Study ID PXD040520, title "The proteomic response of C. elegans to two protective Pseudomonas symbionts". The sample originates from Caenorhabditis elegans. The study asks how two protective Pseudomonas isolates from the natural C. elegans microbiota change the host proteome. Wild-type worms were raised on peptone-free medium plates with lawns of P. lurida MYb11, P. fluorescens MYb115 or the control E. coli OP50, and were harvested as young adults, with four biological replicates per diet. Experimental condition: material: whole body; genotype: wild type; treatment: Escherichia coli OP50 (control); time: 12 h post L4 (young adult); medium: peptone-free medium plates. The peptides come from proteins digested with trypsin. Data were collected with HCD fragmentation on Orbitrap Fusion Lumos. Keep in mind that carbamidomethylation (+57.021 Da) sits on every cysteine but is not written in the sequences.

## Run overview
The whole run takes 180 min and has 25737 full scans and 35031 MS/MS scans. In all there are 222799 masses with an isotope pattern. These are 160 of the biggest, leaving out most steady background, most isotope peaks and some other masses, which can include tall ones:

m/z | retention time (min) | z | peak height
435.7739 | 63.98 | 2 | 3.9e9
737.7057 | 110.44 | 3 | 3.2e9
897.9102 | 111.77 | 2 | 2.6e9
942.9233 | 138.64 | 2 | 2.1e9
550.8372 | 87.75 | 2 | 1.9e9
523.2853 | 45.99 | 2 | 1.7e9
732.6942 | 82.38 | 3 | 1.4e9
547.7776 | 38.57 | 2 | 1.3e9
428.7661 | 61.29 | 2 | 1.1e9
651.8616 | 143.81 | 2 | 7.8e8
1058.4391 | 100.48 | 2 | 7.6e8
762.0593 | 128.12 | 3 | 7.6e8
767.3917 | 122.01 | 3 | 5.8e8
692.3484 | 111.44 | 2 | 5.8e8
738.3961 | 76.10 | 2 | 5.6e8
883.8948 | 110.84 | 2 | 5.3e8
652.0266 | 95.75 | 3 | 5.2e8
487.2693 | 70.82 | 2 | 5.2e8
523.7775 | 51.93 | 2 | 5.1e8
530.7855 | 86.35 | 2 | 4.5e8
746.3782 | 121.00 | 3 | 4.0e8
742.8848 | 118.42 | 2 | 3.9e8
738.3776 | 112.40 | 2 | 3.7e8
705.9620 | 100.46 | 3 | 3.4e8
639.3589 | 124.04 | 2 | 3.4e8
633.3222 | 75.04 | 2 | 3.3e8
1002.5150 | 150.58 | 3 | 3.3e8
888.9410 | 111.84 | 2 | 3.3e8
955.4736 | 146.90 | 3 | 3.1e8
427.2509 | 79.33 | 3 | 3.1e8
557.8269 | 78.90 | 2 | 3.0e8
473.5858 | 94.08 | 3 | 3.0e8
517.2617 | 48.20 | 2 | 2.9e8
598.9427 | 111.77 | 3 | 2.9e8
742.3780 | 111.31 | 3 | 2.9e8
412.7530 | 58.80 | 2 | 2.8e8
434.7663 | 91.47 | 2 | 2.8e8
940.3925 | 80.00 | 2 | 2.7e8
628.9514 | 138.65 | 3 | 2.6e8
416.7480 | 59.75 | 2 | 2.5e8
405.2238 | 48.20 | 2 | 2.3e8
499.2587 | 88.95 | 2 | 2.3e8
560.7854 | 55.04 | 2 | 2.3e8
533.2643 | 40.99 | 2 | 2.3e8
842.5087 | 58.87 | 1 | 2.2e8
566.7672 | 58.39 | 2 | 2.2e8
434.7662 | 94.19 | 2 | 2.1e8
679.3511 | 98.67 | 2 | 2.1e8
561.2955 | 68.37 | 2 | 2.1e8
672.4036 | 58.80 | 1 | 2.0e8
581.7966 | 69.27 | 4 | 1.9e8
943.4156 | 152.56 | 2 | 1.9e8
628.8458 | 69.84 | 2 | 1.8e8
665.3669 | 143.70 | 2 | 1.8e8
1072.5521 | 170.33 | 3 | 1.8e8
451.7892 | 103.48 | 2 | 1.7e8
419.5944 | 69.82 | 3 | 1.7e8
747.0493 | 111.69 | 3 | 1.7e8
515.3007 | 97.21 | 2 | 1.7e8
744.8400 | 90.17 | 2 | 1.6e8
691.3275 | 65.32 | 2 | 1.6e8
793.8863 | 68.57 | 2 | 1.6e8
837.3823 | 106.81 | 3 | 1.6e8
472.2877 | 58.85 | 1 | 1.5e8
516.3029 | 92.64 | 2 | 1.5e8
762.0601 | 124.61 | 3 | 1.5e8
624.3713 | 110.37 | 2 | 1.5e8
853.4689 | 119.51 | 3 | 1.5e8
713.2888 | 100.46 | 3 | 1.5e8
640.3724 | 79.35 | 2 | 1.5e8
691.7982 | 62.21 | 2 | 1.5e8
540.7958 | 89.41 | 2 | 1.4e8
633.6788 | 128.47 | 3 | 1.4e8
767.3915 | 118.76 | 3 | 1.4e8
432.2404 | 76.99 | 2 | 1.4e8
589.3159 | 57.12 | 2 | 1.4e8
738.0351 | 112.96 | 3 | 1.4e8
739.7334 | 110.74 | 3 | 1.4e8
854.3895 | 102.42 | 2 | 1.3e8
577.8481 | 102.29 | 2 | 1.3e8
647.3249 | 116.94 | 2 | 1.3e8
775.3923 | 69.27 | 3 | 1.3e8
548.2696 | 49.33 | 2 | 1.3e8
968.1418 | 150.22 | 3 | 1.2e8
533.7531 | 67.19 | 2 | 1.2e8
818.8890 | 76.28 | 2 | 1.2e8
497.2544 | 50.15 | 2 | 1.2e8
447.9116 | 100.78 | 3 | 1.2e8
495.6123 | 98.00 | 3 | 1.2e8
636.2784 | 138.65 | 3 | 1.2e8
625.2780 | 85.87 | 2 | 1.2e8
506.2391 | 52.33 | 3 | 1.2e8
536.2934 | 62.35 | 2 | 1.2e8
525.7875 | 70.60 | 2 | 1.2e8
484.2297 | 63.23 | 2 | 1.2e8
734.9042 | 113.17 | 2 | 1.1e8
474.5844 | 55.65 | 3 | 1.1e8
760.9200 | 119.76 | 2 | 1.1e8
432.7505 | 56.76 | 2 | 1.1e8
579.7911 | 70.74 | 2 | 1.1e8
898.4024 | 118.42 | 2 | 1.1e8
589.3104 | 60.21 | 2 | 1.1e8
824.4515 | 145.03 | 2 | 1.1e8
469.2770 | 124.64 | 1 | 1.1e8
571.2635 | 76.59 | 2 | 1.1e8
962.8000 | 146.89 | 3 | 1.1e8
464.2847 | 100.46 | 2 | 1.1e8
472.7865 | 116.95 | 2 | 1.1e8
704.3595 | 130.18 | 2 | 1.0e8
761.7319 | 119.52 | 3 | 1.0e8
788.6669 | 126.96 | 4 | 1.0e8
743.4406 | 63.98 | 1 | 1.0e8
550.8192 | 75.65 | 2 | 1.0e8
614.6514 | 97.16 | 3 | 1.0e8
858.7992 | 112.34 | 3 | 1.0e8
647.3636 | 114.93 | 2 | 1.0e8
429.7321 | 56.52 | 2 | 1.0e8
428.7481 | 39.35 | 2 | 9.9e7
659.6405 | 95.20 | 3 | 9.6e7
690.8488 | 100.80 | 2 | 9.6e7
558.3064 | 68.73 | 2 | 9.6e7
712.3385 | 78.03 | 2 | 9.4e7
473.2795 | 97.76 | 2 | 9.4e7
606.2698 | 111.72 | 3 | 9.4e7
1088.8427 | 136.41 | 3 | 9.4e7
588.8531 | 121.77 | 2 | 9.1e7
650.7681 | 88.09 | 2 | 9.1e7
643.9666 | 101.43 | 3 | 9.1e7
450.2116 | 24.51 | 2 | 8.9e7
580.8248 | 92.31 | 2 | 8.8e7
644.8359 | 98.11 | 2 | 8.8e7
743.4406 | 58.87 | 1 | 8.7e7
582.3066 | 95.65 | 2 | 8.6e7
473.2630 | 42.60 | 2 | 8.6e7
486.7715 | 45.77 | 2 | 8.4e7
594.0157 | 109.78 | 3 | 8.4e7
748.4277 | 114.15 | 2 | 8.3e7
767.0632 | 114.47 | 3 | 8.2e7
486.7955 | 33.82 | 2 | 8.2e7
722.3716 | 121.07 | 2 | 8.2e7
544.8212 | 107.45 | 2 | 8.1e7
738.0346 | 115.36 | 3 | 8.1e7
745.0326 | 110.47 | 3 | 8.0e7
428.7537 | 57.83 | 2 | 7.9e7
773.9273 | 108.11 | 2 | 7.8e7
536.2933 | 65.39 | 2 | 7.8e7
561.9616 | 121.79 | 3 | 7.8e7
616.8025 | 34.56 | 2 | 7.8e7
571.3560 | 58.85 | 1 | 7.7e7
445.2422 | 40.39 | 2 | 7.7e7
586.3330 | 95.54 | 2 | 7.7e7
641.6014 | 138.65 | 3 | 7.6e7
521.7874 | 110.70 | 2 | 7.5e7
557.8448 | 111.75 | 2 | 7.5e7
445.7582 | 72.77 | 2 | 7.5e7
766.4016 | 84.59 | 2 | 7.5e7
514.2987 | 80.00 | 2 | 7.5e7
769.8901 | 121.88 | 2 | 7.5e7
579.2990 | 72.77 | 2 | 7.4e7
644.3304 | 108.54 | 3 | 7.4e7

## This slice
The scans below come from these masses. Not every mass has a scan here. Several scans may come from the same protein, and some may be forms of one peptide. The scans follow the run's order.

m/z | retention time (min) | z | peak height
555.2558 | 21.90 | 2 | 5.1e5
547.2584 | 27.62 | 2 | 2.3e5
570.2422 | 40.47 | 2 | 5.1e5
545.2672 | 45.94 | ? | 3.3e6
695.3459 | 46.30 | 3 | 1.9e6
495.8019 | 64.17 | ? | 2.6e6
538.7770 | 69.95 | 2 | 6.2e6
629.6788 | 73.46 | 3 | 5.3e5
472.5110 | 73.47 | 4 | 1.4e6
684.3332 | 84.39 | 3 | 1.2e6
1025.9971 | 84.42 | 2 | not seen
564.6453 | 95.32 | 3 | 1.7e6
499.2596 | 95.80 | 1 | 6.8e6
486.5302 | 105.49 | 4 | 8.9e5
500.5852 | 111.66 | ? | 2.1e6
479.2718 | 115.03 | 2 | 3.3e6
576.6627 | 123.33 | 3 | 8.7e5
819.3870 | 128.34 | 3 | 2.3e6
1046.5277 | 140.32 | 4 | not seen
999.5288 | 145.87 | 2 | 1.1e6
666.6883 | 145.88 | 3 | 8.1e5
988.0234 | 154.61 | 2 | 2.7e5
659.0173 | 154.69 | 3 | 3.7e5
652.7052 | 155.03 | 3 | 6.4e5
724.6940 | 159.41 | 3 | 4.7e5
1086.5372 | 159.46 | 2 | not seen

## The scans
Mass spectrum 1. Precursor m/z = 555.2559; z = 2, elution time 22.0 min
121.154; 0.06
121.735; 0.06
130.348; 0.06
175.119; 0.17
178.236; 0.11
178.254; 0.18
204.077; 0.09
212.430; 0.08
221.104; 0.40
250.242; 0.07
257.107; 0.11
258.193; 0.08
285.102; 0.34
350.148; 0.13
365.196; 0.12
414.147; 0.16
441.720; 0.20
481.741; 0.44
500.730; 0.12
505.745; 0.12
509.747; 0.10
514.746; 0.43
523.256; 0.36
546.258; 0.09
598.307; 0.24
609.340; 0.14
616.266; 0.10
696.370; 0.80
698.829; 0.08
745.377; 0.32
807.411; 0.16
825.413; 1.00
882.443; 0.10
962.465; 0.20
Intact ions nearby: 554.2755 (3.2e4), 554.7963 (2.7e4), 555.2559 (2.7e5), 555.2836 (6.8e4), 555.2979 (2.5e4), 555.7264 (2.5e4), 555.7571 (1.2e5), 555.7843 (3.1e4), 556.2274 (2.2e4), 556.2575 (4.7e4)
Marked peaks: 175.119 y(1) +R, 609.340 y(5), 696.370 y(6) +S, 825.413 y(7) +E, 962.465 y(8) +H, 481.741 y(8)^2+, 285.102 b(2) +M[+15.9949]H, 414.147 b(3) +E, 807.411 y(7)-H2O, 221.104 b(2)-CH4SO, 350.148 b(3)-CH4SO, 257.107 a(2), 523.256 prec-CH4SO^2+, 546.258 prec-H2O^2+
Peptide matches:
#1 M[+15.9949]HESGTIYR, probability 99%

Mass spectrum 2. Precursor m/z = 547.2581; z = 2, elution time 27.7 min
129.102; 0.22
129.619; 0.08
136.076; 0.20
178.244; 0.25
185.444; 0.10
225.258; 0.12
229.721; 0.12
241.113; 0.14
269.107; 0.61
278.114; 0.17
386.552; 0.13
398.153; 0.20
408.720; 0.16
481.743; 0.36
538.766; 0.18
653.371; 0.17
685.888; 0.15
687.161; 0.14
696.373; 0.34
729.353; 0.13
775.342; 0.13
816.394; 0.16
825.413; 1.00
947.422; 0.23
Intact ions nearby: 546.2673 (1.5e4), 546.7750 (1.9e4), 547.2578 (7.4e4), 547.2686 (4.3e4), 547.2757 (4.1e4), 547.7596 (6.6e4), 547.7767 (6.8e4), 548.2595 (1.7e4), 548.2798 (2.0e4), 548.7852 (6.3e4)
Relative to scan 1, this peptide measures about 16.00 Da lighter. The peaks in common include scan 1's y(6), y(7) and y(8)^2+. Shifted by that mass: that scan's b(2) to 269.107, b(3) to 398.153.
Marked peaks: 696.373 y(6), 825.413 y(7) +E, 481.743 y(8)^2+ +H, 269.107 b(2) +MH, 398.153 b(3) +E, 241.113 a(2), 136.076 Y immonium
Peptide matches:
#1 MHESGTIYR, probability 90%

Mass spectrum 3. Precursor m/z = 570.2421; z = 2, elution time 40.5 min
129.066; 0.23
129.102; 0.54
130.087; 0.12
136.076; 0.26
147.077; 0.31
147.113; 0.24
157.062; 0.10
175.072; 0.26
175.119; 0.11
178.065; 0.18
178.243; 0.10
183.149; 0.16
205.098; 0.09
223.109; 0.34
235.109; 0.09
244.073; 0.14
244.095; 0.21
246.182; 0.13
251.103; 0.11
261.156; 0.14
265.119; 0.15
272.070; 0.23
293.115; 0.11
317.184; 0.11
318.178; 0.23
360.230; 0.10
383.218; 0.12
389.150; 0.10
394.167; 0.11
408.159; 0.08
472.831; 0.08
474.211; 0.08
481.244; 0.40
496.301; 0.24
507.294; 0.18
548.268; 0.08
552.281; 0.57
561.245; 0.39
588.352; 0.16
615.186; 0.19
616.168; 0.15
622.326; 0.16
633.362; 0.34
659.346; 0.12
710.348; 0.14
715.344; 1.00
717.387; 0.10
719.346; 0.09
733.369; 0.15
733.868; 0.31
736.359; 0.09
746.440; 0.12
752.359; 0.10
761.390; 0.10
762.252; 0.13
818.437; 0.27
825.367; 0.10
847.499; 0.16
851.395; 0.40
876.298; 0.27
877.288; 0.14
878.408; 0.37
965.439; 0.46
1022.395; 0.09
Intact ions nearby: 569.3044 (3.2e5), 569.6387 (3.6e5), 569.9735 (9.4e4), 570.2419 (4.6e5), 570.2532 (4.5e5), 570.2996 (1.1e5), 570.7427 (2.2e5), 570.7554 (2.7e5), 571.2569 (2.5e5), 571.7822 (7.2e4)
Marked peaks: 147.113 y(1) +K, 246.182 y(2) +V, 360.230 y(3) +N, 507.294 y(4) +F, 622.326 y(5) +D, 736.359 y(6) +N, 851.395 y(7) +D, 129.102 y(1)-H2O, 130.087 y(1)-NH3, 719.346 y(6)-NH3, 272.070 b(2)-NH3, 615.186 b(5)-H2O, 616.168 b(5)-NH3, 762.252 b(6)-H2O, 876.298 b(7)-H2O, 877.288 b(7)-NH3, 561.245 prec-H2O^2+
Peptide matches:
#1 QCDNDFNVK, probability 99%
Probable second peptide in the scan: SSSYYAYGNK, 2+, precursor 570.25. Ions: 175.072 b(2), 261.156 y(2), 318.178 y(3), 481.244 y(4), 552.281 y(5), 715.344 y(6), 878.408 y(7), 965.439 y(8)

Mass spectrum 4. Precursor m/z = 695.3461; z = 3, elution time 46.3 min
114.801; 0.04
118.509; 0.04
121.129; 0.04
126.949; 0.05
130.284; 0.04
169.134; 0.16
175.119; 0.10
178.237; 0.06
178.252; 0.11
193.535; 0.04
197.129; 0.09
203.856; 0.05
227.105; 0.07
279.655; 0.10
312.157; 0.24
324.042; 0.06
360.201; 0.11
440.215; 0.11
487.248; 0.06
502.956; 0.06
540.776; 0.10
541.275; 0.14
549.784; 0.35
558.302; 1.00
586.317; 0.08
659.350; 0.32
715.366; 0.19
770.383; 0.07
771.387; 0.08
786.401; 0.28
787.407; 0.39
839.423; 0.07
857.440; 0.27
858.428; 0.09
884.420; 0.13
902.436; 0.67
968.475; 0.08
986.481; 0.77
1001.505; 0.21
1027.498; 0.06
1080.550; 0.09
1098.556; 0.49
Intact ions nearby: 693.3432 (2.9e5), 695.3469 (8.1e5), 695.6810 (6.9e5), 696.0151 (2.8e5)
Marked peaks: 175.119 y(1) +R, 360.201 y(3) +GQ, 558.302 y(5) +PT, 279.655 y(5)^2+, 659.350 y(6) +T, 787.407 y(7) +Q, 902.436 y(8) +D, 1001.505 y(9) +V, 1098.556 y(10) +P, 549.784 y(10)^2+, 487.248 b(4), 586.317 b(5) +V, 715.366 b(6) +E, 786.401 b(7) +A, 857.440 b(8) +A, 986.481 b(9) +E, 541.275 y(5)-NH3, 770.383 y(7)-NH3, 884.420 y(8)-H2O, 1080.550 y(10)-H2O, 540.776 y(10)-H2O^2+, 839.423 b(8)-H2O, 968.475 b(9)-H2O, 169.134 PV-CO internal, 197.129 PV internal, 227.105 EP internal, 312.157 PVD internal, 440.215 PVDQ internal
Peptide matches:
#1 KEQTVEAAEPVDQTPTGQR, probability 99%

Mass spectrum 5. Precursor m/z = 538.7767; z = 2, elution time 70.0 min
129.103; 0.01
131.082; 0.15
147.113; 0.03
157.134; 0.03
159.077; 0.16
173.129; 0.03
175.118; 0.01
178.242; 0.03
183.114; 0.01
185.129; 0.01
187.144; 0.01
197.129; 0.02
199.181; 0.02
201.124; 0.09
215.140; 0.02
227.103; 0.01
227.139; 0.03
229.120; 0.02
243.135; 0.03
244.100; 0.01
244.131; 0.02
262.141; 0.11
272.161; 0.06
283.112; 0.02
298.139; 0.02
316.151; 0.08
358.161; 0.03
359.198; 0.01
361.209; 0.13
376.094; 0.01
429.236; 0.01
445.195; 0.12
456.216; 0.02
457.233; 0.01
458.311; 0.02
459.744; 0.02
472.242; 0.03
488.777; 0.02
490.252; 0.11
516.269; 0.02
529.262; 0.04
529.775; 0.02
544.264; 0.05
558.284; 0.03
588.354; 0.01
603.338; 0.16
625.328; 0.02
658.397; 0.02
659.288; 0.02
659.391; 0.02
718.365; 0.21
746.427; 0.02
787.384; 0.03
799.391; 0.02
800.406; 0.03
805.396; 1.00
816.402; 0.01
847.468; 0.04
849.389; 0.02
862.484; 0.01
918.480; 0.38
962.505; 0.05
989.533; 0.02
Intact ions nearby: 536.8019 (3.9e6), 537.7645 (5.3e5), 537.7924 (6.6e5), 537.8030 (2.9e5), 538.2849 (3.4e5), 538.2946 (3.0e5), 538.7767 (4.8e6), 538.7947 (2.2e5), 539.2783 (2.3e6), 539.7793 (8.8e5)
Marked peaks: 147.113 y(1) +K, 262.141 y(2) +D, 361.209 y(3) +V, 490.252 y(4) +E, 603.338 y(5) +I, 718.365 y(6) +D, 805.396 y(7) +S, 918.480 y(8) +I, 459.744 y(8)^2+, 159.077 b(2) +SA, 272.161 b(3) +I, 359.198 b(4) +S, 129.103 y(1)-H2O, 244.131 y(2)-H2O, 472.242 y(4)-H2O, 787.384 y(7)-H2O, 131.082 a(2), 529.775 prec-H2O^2+, 157.134 AI-CO internal, 173.129 IS-CO internal, 183.114 IS-H2O internal, 185.129 AI internal, 201.124 IS internal, 215.140 IE-CO internal, 229.120 DI internal, 243.135 IE internal, 298.139 ISD-H2O internal, 316.151 ISD internal, 358.161 DIE internal, 429.236 ISDI internal, 445.195 SDIE internal, 457.233 DIEV internal
Peptide matches:
#1 SAISDIEVDK, probability 99%

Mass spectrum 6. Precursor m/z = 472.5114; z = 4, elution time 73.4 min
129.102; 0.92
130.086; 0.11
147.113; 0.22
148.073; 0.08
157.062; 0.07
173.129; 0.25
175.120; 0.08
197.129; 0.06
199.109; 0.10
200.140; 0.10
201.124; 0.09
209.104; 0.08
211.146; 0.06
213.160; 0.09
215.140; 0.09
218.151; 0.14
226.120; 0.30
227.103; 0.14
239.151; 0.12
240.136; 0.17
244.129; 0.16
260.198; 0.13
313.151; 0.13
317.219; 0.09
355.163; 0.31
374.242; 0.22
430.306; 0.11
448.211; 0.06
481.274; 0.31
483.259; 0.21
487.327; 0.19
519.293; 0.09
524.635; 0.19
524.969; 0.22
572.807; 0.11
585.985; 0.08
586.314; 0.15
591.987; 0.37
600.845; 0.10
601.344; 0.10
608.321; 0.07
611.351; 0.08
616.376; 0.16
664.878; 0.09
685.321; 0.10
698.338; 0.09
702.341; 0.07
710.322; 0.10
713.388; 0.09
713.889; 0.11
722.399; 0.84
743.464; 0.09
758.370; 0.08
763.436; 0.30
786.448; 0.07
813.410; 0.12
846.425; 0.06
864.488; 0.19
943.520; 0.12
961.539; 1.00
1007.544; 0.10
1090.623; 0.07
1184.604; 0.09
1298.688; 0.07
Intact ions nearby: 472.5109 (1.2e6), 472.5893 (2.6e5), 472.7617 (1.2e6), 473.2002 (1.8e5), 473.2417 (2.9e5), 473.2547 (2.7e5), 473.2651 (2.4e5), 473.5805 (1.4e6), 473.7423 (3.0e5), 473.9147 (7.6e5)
Marked peaks: 147.113 y(1) +K, 260.198 y(2) +L, 374.242 y(3) +N, 487.327 y(4) +I, 763.436 y(6) +FE, 864.488 y(7) +T, 961.539 y(8) +P, 481.274 y(8)^2+, 722.399 y(12)^2+, 786.448 y(13)^2+ +K, 524.635 y(13)^3+, 591.987 y(15)^3+ +SD, 201.124 b(2) +IS, 129.102 y(1)-H2O, 130.086 y(1)-NH3, 713.388 y(12)-H2O^2+, 713.889 y(12)-NH3^2+, 173.129 a(2), 199.109 PT internal, 227.103 PE internal, 244.129 DK internal, 355.163 PEQ internal, 483.259 KPEQ internal, 524.969 y(13)^3+ isotope
Peptide matches:
#1 ISDKPEQKPTFEINLK, probability 99%

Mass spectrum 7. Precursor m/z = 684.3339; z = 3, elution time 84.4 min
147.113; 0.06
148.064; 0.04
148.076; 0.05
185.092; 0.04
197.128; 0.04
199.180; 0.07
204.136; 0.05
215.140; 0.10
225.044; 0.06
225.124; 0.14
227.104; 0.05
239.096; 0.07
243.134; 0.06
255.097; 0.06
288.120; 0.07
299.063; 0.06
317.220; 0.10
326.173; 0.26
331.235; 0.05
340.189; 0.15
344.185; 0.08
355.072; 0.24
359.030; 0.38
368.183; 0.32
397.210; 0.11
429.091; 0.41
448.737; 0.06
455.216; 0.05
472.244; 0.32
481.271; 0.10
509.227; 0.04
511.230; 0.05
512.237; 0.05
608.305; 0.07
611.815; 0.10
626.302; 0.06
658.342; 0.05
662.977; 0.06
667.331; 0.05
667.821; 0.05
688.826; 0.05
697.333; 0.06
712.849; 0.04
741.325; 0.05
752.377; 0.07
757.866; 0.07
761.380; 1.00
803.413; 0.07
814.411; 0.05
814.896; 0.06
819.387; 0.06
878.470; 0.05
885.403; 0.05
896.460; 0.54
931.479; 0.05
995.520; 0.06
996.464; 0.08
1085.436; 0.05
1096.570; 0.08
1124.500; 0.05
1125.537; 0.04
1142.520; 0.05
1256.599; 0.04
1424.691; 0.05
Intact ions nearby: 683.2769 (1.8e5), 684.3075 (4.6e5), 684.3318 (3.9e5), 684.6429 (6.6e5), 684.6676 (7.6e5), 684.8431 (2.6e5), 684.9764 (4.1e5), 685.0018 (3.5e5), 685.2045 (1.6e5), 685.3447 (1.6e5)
Marked peaks: 147.113 y(1) +K, 472.244 y(4) +STH, 896.460 y(10), 448.737 y(10)^2+, 995.520 y(11) +V, 1096.570 y(12) +T, 1256.599 y(13) +C, 1424.691 y(15) +PA, 712.849 y(15)^2+, 761.380 y(16)^2+ +P, 243.134 b(2) +[+42.0106]-SL, 344.185 b(3) +T, 455.216 y(4)-NH3, 752.377 y(16)-H2O^2+, 225.124 b(2)-H2O, 326.173 b(3)-H2O, 397.210 b(4)-H2O, 512.237 b(5)-H2O, 215.140 a(2), 197.128 VP internal, 288.120 TAD internal
Peptide matches:
#1 [+42.0106]-SLTADPPACTVPAAGGASTHK, probability 99%

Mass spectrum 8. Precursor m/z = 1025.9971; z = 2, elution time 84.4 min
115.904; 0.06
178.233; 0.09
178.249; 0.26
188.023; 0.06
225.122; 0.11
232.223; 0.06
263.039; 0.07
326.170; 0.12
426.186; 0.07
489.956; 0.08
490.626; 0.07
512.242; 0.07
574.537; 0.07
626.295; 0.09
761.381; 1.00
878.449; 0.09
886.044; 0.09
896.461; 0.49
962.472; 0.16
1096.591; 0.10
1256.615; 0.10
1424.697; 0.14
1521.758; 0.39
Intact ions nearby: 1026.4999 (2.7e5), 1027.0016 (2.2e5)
Same neutral mass as scan 7, in a different charge state and at about the same time. Shared peaks include that scan's y(10), y(12), y(13), y(15) and y(16)^2+.
Marked peaks: 896.461 y(10), 1096.591 y(12) +TV, 1256.615 y(13) +C, 1424.697 y(15) +PA, 1521.758 y(16) +P, 761.381 y(16)^2+, 878.449 y(10)-H2O, 225.122 b(2)-H2O, 326.170 b(3)-H2O, 512.242 b(5)-H2O, 426.186 PPAC internal
Peptide matches:
#1 [+42.0106]-SLTADPPACTVPAAGGASTHK, probability 90%

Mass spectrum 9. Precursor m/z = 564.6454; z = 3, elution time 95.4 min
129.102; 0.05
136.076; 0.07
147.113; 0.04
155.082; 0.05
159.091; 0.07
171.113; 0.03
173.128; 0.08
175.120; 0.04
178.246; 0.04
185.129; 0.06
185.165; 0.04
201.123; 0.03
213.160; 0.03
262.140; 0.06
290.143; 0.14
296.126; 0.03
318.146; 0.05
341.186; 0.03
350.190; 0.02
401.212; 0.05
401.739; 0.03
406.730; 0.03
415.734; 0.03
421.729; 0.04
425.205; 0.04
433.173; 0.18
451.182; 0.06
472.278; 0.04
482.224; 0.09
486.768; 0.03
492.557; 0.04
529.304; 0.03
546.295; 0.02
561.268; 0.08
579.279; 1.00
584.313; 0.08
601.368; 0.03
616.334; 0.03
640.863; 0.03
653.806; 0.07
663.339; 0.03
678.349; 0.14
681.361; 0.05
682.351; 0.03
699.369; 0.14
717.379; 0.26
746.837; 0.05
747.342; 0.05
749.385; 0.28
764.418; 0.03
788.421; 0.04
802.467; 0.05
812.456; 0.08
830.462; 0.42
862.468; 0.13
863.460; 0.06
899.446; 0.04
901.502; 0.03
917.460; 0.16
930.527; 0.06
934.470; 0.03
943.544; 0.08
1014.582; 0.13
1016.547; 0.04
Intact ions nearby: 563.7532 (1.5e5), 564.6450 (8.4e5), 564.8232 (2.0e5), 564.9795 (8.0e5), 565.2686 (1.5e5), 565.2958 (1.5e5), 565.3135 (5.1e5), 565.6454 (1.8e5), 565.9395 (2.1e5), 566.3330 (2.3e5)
Marked peaks: 147.113 y(1) +K, 262.140 y(2) +D, 425.205 y(3) +Y, 482.224 y(4) +G, 579.279 y(5) +P, 290.143 y(5)^2+, 678.349 y(6) +V, 749.385 y(7) +A, 862.468 y(8) +I, 472.278 b(4), 529.304 b(5) +G, 616.334 b(6) +S, 717.379 b(7) +T, 830.462 b(8) +L, 415.734 b(8)^2+, 943.544 b(9) +I, 1014.582 b(10) +A, 129.102 y(1)-H2O, 561.268 y(5)-H2O, 699.369 b(7)-H2O, 350.190 b(7)-H2O^2+, 812.456 b(8)-H2O, 406.730 b(8)-H2O^2+, 764.418 b(15)-H2O^2+, 802.467 a(8), 155.082 PG internal, 171.113 AV internal, 185.129 IA internal, 318.146 PGY internal, 433.173 PGYD internal, 136.076 Y immonium
Peptide matches:
#1 KELTGSTLIAVPGYDK, probability 99%

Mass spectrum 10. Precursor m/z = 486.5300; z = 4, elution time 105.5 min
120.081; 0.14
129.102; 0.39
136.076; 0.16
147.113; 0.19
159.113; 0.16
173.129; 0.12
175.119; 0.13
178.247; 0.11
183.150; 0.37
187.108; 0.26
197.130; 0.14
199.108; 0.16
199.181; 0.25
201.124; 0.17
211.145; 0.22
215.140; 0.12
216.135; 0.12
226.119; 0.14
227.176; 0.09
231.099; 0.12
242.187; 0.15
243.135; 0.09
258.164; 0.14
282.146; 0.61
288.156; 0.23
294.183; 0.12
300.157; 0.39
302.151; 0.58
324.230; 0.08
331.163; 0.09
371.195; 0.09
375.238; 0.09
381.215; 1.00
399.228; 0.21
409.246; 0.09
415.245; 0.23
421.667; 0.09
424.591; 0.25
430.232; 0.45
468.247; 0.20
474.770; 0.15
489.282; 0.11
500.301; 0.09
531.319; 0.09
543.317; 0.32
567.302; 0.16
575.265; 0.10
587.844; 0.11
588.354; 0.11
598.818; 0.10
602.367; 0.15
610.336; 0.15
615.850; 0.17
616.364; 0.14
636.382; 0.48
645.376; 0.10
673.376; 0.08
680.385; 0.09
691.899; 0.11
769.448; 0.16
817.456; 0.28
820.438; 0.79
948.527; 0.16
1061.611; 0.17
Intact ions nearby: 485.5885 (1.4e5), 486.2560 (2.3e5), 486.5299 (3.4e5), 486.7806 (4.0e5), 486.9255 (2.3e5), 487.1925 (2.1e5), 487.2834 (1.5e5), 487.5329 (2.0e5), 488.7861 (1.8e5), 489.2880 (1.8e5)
Marked peaks: 147.113 y(1) +K, 409.246 y(3) +YV, 820.438 y(6) +PQW, 948.527 y(7) +K, 474.770 y(7)^2+, 1061.611 y(8) +L, 531.319 y(8)^2+, 636.382 y(10)^2+ +PI, 424.591 y(10)^3+, 216.135 b(2) +SK, 331.163 b(3) +D, 430.232 b(4) +V, 543.317 b(5) +I, 129.102 y(1)-H2O, 691.899 y(11)-H2O^2+, 199.108 b(2)-NH3, 489.282 b(9)-H2O^2+, 324.230 PIL internal, 575.265 PQWY internal, 136.076 Y immonium
Peptide matches:
#1 SKDVIEPILKPQWYVK, probability 99%

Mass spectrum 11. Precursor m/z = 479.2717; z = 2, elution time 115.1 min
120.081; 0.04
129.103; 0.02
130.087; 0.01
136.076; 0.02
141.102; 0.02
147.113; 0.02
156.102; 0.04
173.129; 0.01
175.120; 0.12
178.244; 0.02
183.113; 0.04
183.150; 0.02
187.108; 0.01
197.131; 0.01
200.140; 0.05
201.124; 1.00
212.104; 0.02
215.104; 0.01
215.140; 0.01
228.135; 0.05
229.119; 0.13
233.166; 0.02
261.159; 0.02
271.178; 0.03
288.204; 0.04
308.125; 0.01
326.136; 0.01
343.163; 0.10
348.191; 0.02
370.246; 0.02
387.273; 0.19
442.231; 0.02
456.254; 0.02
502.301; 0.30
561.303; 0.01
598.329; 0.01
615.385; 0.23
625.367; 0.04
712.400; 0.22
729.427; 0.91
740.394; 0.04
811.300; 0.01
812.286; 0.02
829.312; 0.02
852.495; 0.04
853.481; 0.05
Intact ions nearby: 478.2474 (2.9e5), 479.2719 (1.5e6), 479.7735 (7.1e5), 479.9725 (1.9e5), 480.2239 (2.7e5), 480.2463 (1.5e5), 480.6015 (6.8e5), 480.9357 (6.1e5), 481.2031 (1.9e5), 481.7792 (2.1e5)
Marked peaks: 175.120 y(1) +R, 288.204 y(2) +L, 387.273 y(3) +V, 502.301 y(4) +D, 615.385 y(5) +L, 729.427 y(6) +N, 229.119 b(2) +DI, 343.163 b(3) +N, 271.178 y(2)-NH3, 370.246 y(3)-NH3, 712.400 y(6)-NH3, 326.136 b(3)-NH3, 201.124 a(2), 187.108 DV-CO internal, 200.140 IN-CO internal, 215.104 DV internal, 228.135 IN internal, 442.231 NLDV internal
Peptide matches:
#1 DINLDVLR, probability 99%

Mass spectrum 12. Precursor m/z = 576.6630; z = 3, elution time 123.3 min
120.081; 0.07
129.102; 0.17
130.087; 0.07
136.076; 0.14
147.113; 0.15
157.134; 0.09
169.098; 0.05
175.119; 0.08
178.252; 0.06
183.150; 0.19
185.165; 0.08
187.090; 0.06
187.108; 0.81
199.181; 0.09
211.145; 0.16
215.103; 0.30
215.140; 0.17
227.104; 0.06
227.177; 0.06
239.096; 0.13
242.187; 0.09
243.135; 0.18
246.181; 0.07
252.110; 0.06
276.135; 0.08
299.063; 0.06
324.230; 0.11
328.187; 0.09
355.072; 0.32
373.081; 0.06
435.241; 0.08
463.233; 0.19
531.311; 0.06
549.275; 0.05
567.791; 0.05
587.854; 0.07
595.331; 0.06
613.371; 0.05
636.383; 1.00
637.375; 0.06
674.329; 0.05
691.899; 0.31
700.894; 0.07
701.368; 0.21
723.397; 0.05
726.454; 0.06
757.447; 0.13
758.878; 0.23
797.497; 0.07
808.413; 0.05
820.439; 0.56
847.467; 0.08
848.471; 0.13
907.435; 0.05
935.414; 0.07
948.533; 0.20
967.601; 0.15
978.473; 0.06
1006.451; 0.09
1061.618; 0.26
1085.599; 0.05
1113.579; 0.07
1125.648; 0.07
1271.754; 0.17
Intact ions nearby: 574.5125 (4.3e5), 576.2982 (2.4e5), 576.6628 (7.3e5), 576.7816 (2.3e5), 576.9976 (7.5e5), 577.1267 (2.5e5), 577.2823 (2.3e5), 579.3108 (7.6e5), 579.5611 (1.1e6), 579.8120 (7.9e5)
Relative to scan 10, this peptide measures about 215.12 Da lighter. Recurring here: that scan's y(1), y(6), y(7), y(8), y(8)^2+ and y(10)^2+. Moved by the same mass: that scan's b(4) to 215.103 (b(2) here), b(5) to 328.187 (b(3) here).
Marked peaks: 147.113 y(1) +K, 246.181 y(2) +V, 595.331 y(4) +WY, 820.439 y(6) +PQ, 948.533 y(7) +K, 1061.618 y(8) +L, 531.311 y(8)^2+, 587.854 y(9)^2+ +I, 1271.754 y(10) +P, 636.383 y(10)^2+, 700.894 y(11)^2+ +E, 757.447 y(12)^2+ +I, 215.103 b(2) +DV, 328.187 b(3) +I, 129.102 y(1)-H2O, 130.087 y(1)-NH3, 691.899 y(11)-H2O^2+, 187.108 a(2), 183.150 PI-CO internal, 199.181 IL-CO internal, 211.145 PI internal, 215.140 IE-CO internal, 227.104 EP internal, 227.177 IL internal, 242.187 LK internal, 243.135 IE internal, 324.230 PIL internal, 674.329 PQWYV internal, 136.076 Y immonium
Peptide matches:
#1 DVIEPILKPQWYVK, probability 99%

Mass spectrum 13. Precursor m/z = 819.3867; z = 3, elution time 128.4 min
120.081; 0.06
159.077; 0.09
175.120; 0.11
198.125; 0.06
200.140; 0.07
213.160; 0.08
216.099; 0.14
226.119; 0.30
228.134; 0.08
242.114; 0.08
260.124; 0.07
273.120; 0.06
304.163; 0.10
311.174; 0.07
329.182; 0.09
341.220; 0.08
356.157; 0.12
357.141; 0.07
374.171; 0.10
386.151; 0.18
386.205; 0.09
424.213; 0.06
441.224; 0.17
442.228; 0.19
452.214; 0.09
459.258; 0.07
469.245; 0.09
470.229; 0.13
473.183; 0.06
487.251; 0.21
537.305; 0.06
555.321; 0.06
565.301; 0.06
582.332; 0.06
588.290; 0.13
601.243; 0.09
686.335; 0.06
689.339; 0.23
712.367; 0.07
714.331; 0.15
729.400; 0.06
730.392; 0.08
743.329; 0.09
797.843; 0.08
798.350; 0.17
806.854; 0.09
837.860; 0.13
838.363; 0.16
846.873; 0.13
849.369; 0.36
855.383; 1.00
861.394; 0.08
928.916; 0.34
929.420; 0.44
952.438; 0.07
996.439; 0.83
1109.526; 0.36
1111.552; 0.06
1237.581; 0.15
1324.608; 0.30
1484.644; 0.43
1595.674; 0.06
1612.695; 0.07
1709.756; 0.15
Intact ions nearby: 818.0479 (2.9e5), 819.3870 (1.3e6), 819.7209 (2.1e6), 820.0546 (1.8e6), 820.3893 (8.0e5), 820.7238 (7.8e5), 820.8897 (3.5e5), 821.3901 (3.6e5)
Marked peaks: 175.120 y(1) +R, 304.163 y(2) +E, 441.224 y(3) +H, 588.290 y(4) +F, 689.339 y(5) +T, 849.369 y(6) +C, 996.439 y(7) +F, 1109.526 y(8) +I, 1237.581 y(9) +Q, 1324.608 y(10) +S, 1484.644 y(11) +C, 1612.695 y(12) +Q, 806.854 y(12)^2+, 1709.756 y(13) +P, 855.383 y(13)^2+, 928.916 y(14)^2+ +F, 159.077 b(2) +TG, 260.124 b(3) +T, 374.171 b(4) +N, 487.251 b(5) +L, 1595.674 y(12)-NH3, 797.843 y(12)-H2O^2+, 846.873 y(13)-NH3^2+, 242.114 b(3)-H2O, 356.157 b(4)-H2O, 357.141 b(4)-NH3, 469.245 b(5)-H2O, 470.229 b(5)-NH3, 582.332 b(6)-H2O, 729.400 b(7)-H2O, 459.258 a(5), 198.125 PQ-CO internal, 200.140 NL-CO internal, 216.099 TN internal, 226.119 PQ internal, 228.134 NL internal, 273.120 GTN internal, 311.174 TNL-H2O internal, 329.182 TNL internal, 341.220 NLL internal, 386.151 PQC internal, 386.205 GTNL internal, 473.183 PQCS internal, 601.243 PQCSQ internal, 714.331 PQCSQI internal, 120.081 F immonium, 929.420 y(14)^2+ isotope
Peptide matches:
#1 TGTNLLFPQCSQIFCTFHER, probability 99%

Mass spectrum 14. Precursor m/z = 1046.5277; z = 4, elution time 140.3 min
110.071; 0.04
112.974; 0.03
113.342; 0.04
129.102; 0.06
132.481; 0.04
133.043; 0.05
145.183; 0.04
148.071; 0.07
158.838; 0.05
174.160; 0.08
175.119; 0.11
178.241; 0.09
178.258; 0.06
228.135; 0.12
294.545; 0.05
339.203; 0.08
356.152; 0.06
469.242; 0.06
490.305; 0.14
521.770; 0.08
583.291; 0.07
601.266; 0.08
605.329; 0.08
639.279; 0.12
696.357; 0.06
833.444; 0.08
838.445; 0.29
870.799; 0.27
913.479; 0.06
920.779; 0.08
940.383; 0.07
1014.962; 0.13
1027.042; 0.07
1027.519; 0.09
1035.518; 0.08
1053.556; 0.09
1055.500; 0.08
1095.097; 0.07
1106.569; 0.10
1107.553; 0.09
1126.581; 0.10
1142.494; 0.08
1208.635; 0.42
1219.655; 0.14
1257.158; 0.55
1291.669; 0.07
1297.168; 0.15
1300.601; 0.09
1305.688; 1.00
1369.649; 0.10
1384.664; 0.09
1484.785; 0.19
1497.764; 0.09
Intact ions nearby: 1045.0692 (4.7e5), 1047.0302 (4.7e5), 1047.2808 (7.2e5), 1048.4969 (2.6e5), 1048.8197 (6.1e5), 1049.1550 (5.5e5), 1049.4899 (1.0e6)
Marked peaks: 175.119 y(1) +R, 490.305 y(4) +TIT, 605.329 y(5) +D, 833.444 y(7) +VE, 1035.518 y(9) +TT, 1106.569 y(10) +A, 1219.655 y(11) +L, 1484.785 y(14) +GHA, 1053.556 y(20)^2+, 1208.635 y(23)^2+ +PNV, 1257.158 y(24)^2+ +P, 838.445 y(24)^3+, 1305.688 y(25)^2+ +P, 870.799 y(25)^3+, 228.135 b(2) +LN, 469.242 b(5) +PGS, 583.291 b(6) +N, 1300.601 b(13), 1297.168 y(25)-NH3^2+, 110.071 H immonium, 133.043 C(cam) immonium
Peptide matches:
#1 LNPGSNPADSFTVCIPPPNVTGNLHVGHALATTVEDTITR, probability 90%

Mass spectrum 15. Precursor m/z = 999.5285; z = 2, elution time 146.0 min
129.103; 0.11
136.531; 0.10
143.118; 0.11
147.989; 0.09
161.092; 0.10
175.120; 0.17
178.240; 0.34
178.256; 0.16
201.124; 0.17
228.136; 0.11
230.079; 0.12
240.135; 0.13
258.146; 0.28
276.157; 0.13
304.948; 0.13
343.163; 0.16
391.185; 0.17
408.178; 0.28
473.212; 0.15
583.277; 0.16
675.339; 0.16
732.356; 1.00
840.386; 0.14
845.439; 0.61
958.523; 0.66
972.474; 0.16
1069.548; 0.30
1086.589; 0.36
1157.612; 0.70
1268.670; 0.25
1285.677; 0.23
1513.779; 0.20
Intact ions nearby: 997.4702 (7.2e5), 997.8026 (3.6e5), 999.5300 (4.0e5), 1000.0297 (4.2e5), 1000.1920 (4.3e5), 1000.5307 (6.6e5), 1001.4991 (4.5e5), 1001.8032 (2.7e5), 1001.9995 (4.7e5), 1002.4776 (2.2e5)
Marked peaks: 276.157 y(2) +EK, 391.185 y(3) +D, 675.339 y(6) +GNL, 732.356 y(7) +G, 845.439 y(8) +L, 958.523 y(9) +L, 1086.589 y(10) +Q, 1157.612 y(11) +A, 1285.677 y(12) +Q, 1513.779 y(14) +DL, 258.146 b(3) +GIS, 129.103 y(1)-H2O, 1069.548 y(10)-NH3, 1268.670 y(12)-NH3, 240.135 b(3)-H2O, 583.277 b(6)-NH3, 143.118 a(2), 201.124 IS internal, 228.136 LN internal, 230.079 ND internal, 343.163 LND internal
Peptide matches:
#1 GISLNDLQAQLLGGNLDEK, probability 99%

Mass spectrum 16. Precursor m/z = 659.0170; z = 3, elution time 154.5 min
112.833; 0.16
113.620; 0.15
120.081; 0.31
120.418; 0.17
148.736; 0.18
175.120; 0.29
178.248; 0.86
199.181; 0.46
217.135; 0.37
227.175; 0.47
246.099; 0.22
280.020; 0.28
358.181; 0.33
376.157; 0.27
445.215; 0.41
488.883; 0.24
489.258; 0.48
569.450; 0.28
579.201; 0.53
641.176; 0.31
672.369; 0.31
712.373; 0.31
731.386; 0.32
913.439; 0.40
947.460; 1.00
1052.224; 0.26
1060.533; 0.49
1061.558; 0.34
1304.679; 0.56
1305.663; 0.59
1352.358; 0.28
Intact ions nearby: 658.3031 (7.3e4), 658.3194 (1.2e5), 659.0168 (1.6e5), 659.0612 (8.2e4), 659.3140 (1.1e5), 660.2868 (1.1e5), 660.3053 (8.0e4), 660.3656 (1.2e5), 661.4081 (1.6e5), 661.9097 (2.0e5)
Marked peaks: 175.120 y(1) +R, 489.258 y(3) +WQ, 731.386 y(5) +EL, 947.460 y(7) +SE, 1060.533 y(8) +I, 1304.679 y(10) +PF, 227.175 b(2) +LI, 199.181 a(2), 358.181 PLM[+15.9949] internal, 445.215 SPLM[+15.9949] internal, 120.081 F immonium
Peptide matches:
#1 LISPLM[+15.9949]PFISEELWQR, probability 90%

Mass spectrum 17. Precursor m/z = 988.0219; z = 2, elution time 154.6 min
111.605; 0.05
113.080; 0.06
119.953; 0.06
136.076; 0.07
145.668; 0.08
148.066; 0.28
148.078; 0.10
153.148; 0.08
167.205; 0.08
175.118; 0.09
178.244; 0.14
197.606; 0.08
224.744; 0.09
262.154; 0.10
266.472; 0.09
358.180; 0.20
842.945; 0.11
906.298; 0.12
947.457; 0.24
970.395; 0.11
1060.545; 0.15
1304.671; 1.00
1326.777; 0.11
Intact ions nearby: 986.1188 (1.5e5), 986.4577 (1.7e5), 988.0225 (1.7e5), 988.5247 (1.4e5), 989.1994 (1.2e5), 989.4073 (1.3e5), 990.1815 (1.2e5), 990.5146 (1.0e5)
Same neutral mass as scan 16, at another charge and at about the same time. The peaks in common include that scan's y(1), y(7), y(8) and y(10).
Marked peaks: 175.118 y(1) +R, 947.457 y(7), 1060.545 y(8) +I, 1304.671 y(10) +PF, 358.180 PLM[+15.9949] internal
Peptide matches:
#1 LISPLM[+15.9949]PFISEELWQR, probability 90%

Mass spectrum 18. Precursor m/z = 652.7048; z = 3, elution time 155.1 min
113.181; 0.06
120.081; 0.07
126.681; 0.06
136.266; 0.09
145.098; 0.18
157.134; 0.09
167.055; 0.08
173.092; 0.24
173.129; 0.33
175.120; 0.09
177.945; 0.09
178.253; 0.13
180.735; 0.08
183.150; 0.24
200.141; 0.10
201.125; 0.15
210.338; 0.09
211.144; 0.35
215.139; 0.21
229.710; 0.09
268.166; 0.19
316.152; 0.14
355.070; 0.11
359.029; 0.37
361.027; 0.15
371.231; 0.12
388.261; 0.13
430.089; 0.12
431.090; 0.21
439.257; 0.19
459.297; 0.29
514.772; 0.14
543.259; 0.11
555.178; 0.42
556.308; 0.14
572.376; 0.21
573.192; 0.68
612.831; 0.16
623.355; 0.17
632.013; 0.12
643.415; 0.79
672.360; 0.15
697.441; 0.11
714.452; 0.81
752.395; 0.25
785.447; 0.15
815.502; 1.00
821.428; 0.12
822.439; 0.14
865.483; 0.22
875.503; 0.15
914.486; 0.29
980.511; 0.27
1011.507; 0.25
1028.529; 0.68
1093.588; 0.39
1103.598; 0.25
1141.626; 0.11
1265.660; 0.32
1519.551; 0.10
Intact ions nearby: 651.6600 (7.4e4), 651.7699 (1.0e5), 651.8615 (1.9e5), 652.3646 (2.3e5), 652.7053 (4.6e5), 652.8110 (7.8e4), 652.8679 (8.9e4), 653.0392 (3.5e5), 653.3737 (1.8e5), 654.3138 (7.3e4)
Marked peaks: 388.261 y(3) +QLK, 459.297 y(4) +A, 572.376 y(5) +I, 643.415 y(6) +A, 714.452 y(7) +A, 815.502 y(8) +T, 173.092 b(2) +AT, 672.360 b(6), 785.447 b(7) +I, 914.486 b(8) +E, 1028.529 b(9) +N, 514.772 b(9)^2+, 1141.626 b(10) +I, 371.231 y(3)-NH3, 268.166 b(3)-H2O, 1011.507 b(9)-NH3, 612.831 b(11)-H2O^2+, 145.098 a(2), 215.139 TL internal
Peptide matches:
#1 ATLEKEIENITAAIAQLK, probability 99%

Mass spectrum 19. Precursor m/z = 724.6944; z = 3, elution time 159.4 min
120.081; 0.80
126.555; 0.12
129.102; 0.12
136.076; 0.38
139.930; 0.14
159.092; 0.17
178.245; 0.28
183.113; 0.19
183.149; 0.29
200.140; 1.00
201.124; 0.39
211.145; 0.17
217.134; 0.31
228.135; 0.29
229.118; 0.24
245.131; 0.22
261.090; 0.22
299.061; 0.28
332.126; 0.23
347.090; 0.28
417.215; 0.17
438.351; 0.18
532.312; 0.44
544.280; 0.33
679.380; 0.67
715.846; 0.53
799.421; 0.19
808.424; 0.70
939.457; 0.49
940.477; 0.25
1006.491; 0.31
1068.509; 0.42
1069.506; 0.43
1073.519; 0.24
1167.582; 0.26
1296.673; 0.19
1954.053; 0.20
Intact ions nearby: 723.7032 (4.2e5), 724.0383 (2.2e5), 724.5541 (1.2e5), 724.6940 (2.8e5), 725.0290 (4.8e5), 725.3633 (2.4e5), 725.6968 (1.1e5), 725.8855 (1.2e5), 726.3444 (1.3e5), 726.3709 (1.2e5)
Marked peaks: 532.312 y(6), 679.380 y(7) +F, 808.424 y(8) +E, 939.457 y(9) +M, 1068.509 y(10) +E, 1167.582 y(11) +V, 228.135 b(2) +NL, 129.102 y(1)-H2O, 200.140 a(2), 183.149 LP-CO internal, 201.124 VE-CO internal, 211.145 LP internal, 229.118 VE internal, 261.090 EM internal, 544.280 PIFAD internal, 120.081 F immonium, 1069.506 y(10) isotope
Peptide matches:
#1 NLPIFADSFVEMEFGTGAVK, probability 90%

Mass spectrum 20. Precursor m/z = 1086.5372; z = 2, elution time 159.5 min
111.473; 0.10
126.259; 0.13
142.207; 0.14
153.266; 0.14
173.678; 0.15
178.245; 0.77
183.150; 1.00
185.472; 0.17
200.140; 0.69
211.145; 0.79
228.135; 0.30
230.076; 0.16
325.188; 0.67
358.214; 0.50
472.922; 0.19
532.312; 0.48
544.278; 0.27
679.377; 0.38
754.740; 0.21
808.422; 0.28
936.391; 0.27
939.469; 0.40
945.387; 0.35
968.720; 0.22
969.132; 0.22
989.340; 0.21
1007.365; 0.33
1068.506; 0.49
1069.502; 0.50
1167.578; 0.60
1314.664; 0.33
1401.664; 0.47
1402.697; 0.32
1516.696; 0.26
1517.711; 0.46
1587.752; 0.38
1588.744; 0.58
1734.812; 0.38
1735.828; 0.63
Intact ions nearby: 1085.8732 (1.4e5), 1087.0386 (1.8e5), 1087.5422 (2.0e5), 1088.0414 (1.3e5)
The same neutral mass as scan 19, at another charge and at about the same time. Shared peaks include scan 19's b(2), y(6), y(7), y(8), y(9), y(10) and y(11).
Marked peaks: 532.312 y(6), 679.377 y(7) +F, 808.422 y(8) +E, 939.469 y(9) +M, 1068.506 y(10) +E, 1167.578 y(11) +V, 1401.664 y(13) +SF, 1516.696 y(14) +D, 1587.752 y(15) +A, 1734.812 y(16) +F, 228.135 b(2) +NL, 325.188 b(3) +P, 200.140 a(2), 183.150 LP-CO internal, 211.145 LP internal, 358.214 PIF internal, 544.278 PIFAD internal, 1069.502 y(10) isotope, 1517.711 y(14) isotope, 1588.744 y(15) isotope, 1735.828 y(16) isotope
Peptide matches:
#1 NLPIFADSFVEMEFGTGAVK, probability 99%

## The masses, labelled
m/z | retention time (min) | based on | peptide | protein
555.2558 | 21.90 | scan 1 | M[+15.9949]HESGTIYR | glp-4
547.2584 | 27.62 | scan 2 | MHESGTIYR | glp-4
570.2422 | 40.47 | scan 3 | QCDNDFNVK | nspg-14
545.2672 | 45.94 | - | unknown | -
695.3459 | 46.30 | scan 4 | KEQTVEAAEPVDQTPTGQR | glp-4
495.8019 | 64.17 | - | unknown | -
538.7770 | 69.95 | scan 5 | SAISDIEVDK | glp-4
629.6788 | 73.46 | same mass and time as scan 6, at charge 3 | ISDKPEQKPTFEINLK | glp-4
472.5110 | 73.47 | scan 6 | ISDKPEQKPTFEINLK | glp-4
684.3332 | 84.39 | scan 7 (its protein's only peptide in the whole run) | [+42.0106]-SLTADPPACTVPAAGGASTHK | msd-2 (rests on one peptide)
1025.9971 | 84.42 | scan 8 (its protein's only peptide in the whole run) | [+42.0106]-SLTADPPACTVPAAGGASTHK | msd-2 (rests on one peptide)
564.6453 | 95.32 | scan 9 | KELTGSTLIAVPGYDK | glp-4
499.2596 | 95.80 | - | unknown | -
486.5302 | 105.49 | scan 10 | SKDVIEPILKPQWYVK | glp-4
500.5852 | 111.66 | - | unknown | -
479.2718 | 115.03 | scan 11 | DINLDVLR | glp-4
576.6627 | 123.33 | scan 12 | DVIEPILKPQWYVK | glp-4
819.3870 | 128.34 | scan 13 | TGTNLLFPQCSQIFCTFHER | nspg-14
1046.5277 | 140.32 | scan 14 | LNPGSNPADSFTVCIPPPNVTGNLHVGHALATTVEDTITR | glp-4
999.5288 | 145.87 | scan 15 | GISLNDLQAQLLGGNLDEK | glp-4
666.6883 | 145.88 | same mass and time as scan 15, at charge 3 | GISLNDLQAQLLGGNLDEK | glp-4
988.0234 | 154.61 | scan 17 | LISPLM[+15.9949]PFISEELWQR | glp-4
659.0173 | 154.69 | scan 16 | LISPLM[+15.9949]PFISEELWQR | glp-4
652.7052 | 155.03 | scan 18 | ATLEKEIENITAAIAQLK | glp-4
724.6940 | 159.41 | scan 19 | NLPIFADSFVEMEFGTGAVK | glp-4
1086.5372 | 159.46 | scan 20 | NLPIFADSFVEMEFGTGAVK | glp-4

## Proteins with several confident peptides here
- Scans 1, 2, 4, 5, 6, 9, 10, 11, 12, 14, 15, 16, 17, 18, 19 and 20: 13 peptides of Valine--tRNA ligase (glp-4, Q9U1Q4). These scans cover residues 54-72, 110-149, 245-253, 266-291, 354-373, 448-463, 659-677, 715-722, 744-759, 840-855 and 1030-1047 of its 1050 residues.
- Scans 3 and 13: 2 peptides of DUF19 domain-containing protein (nspg-14, Q95Y29). These scans cover residues 161-169 and 211-230 of its 231 residues.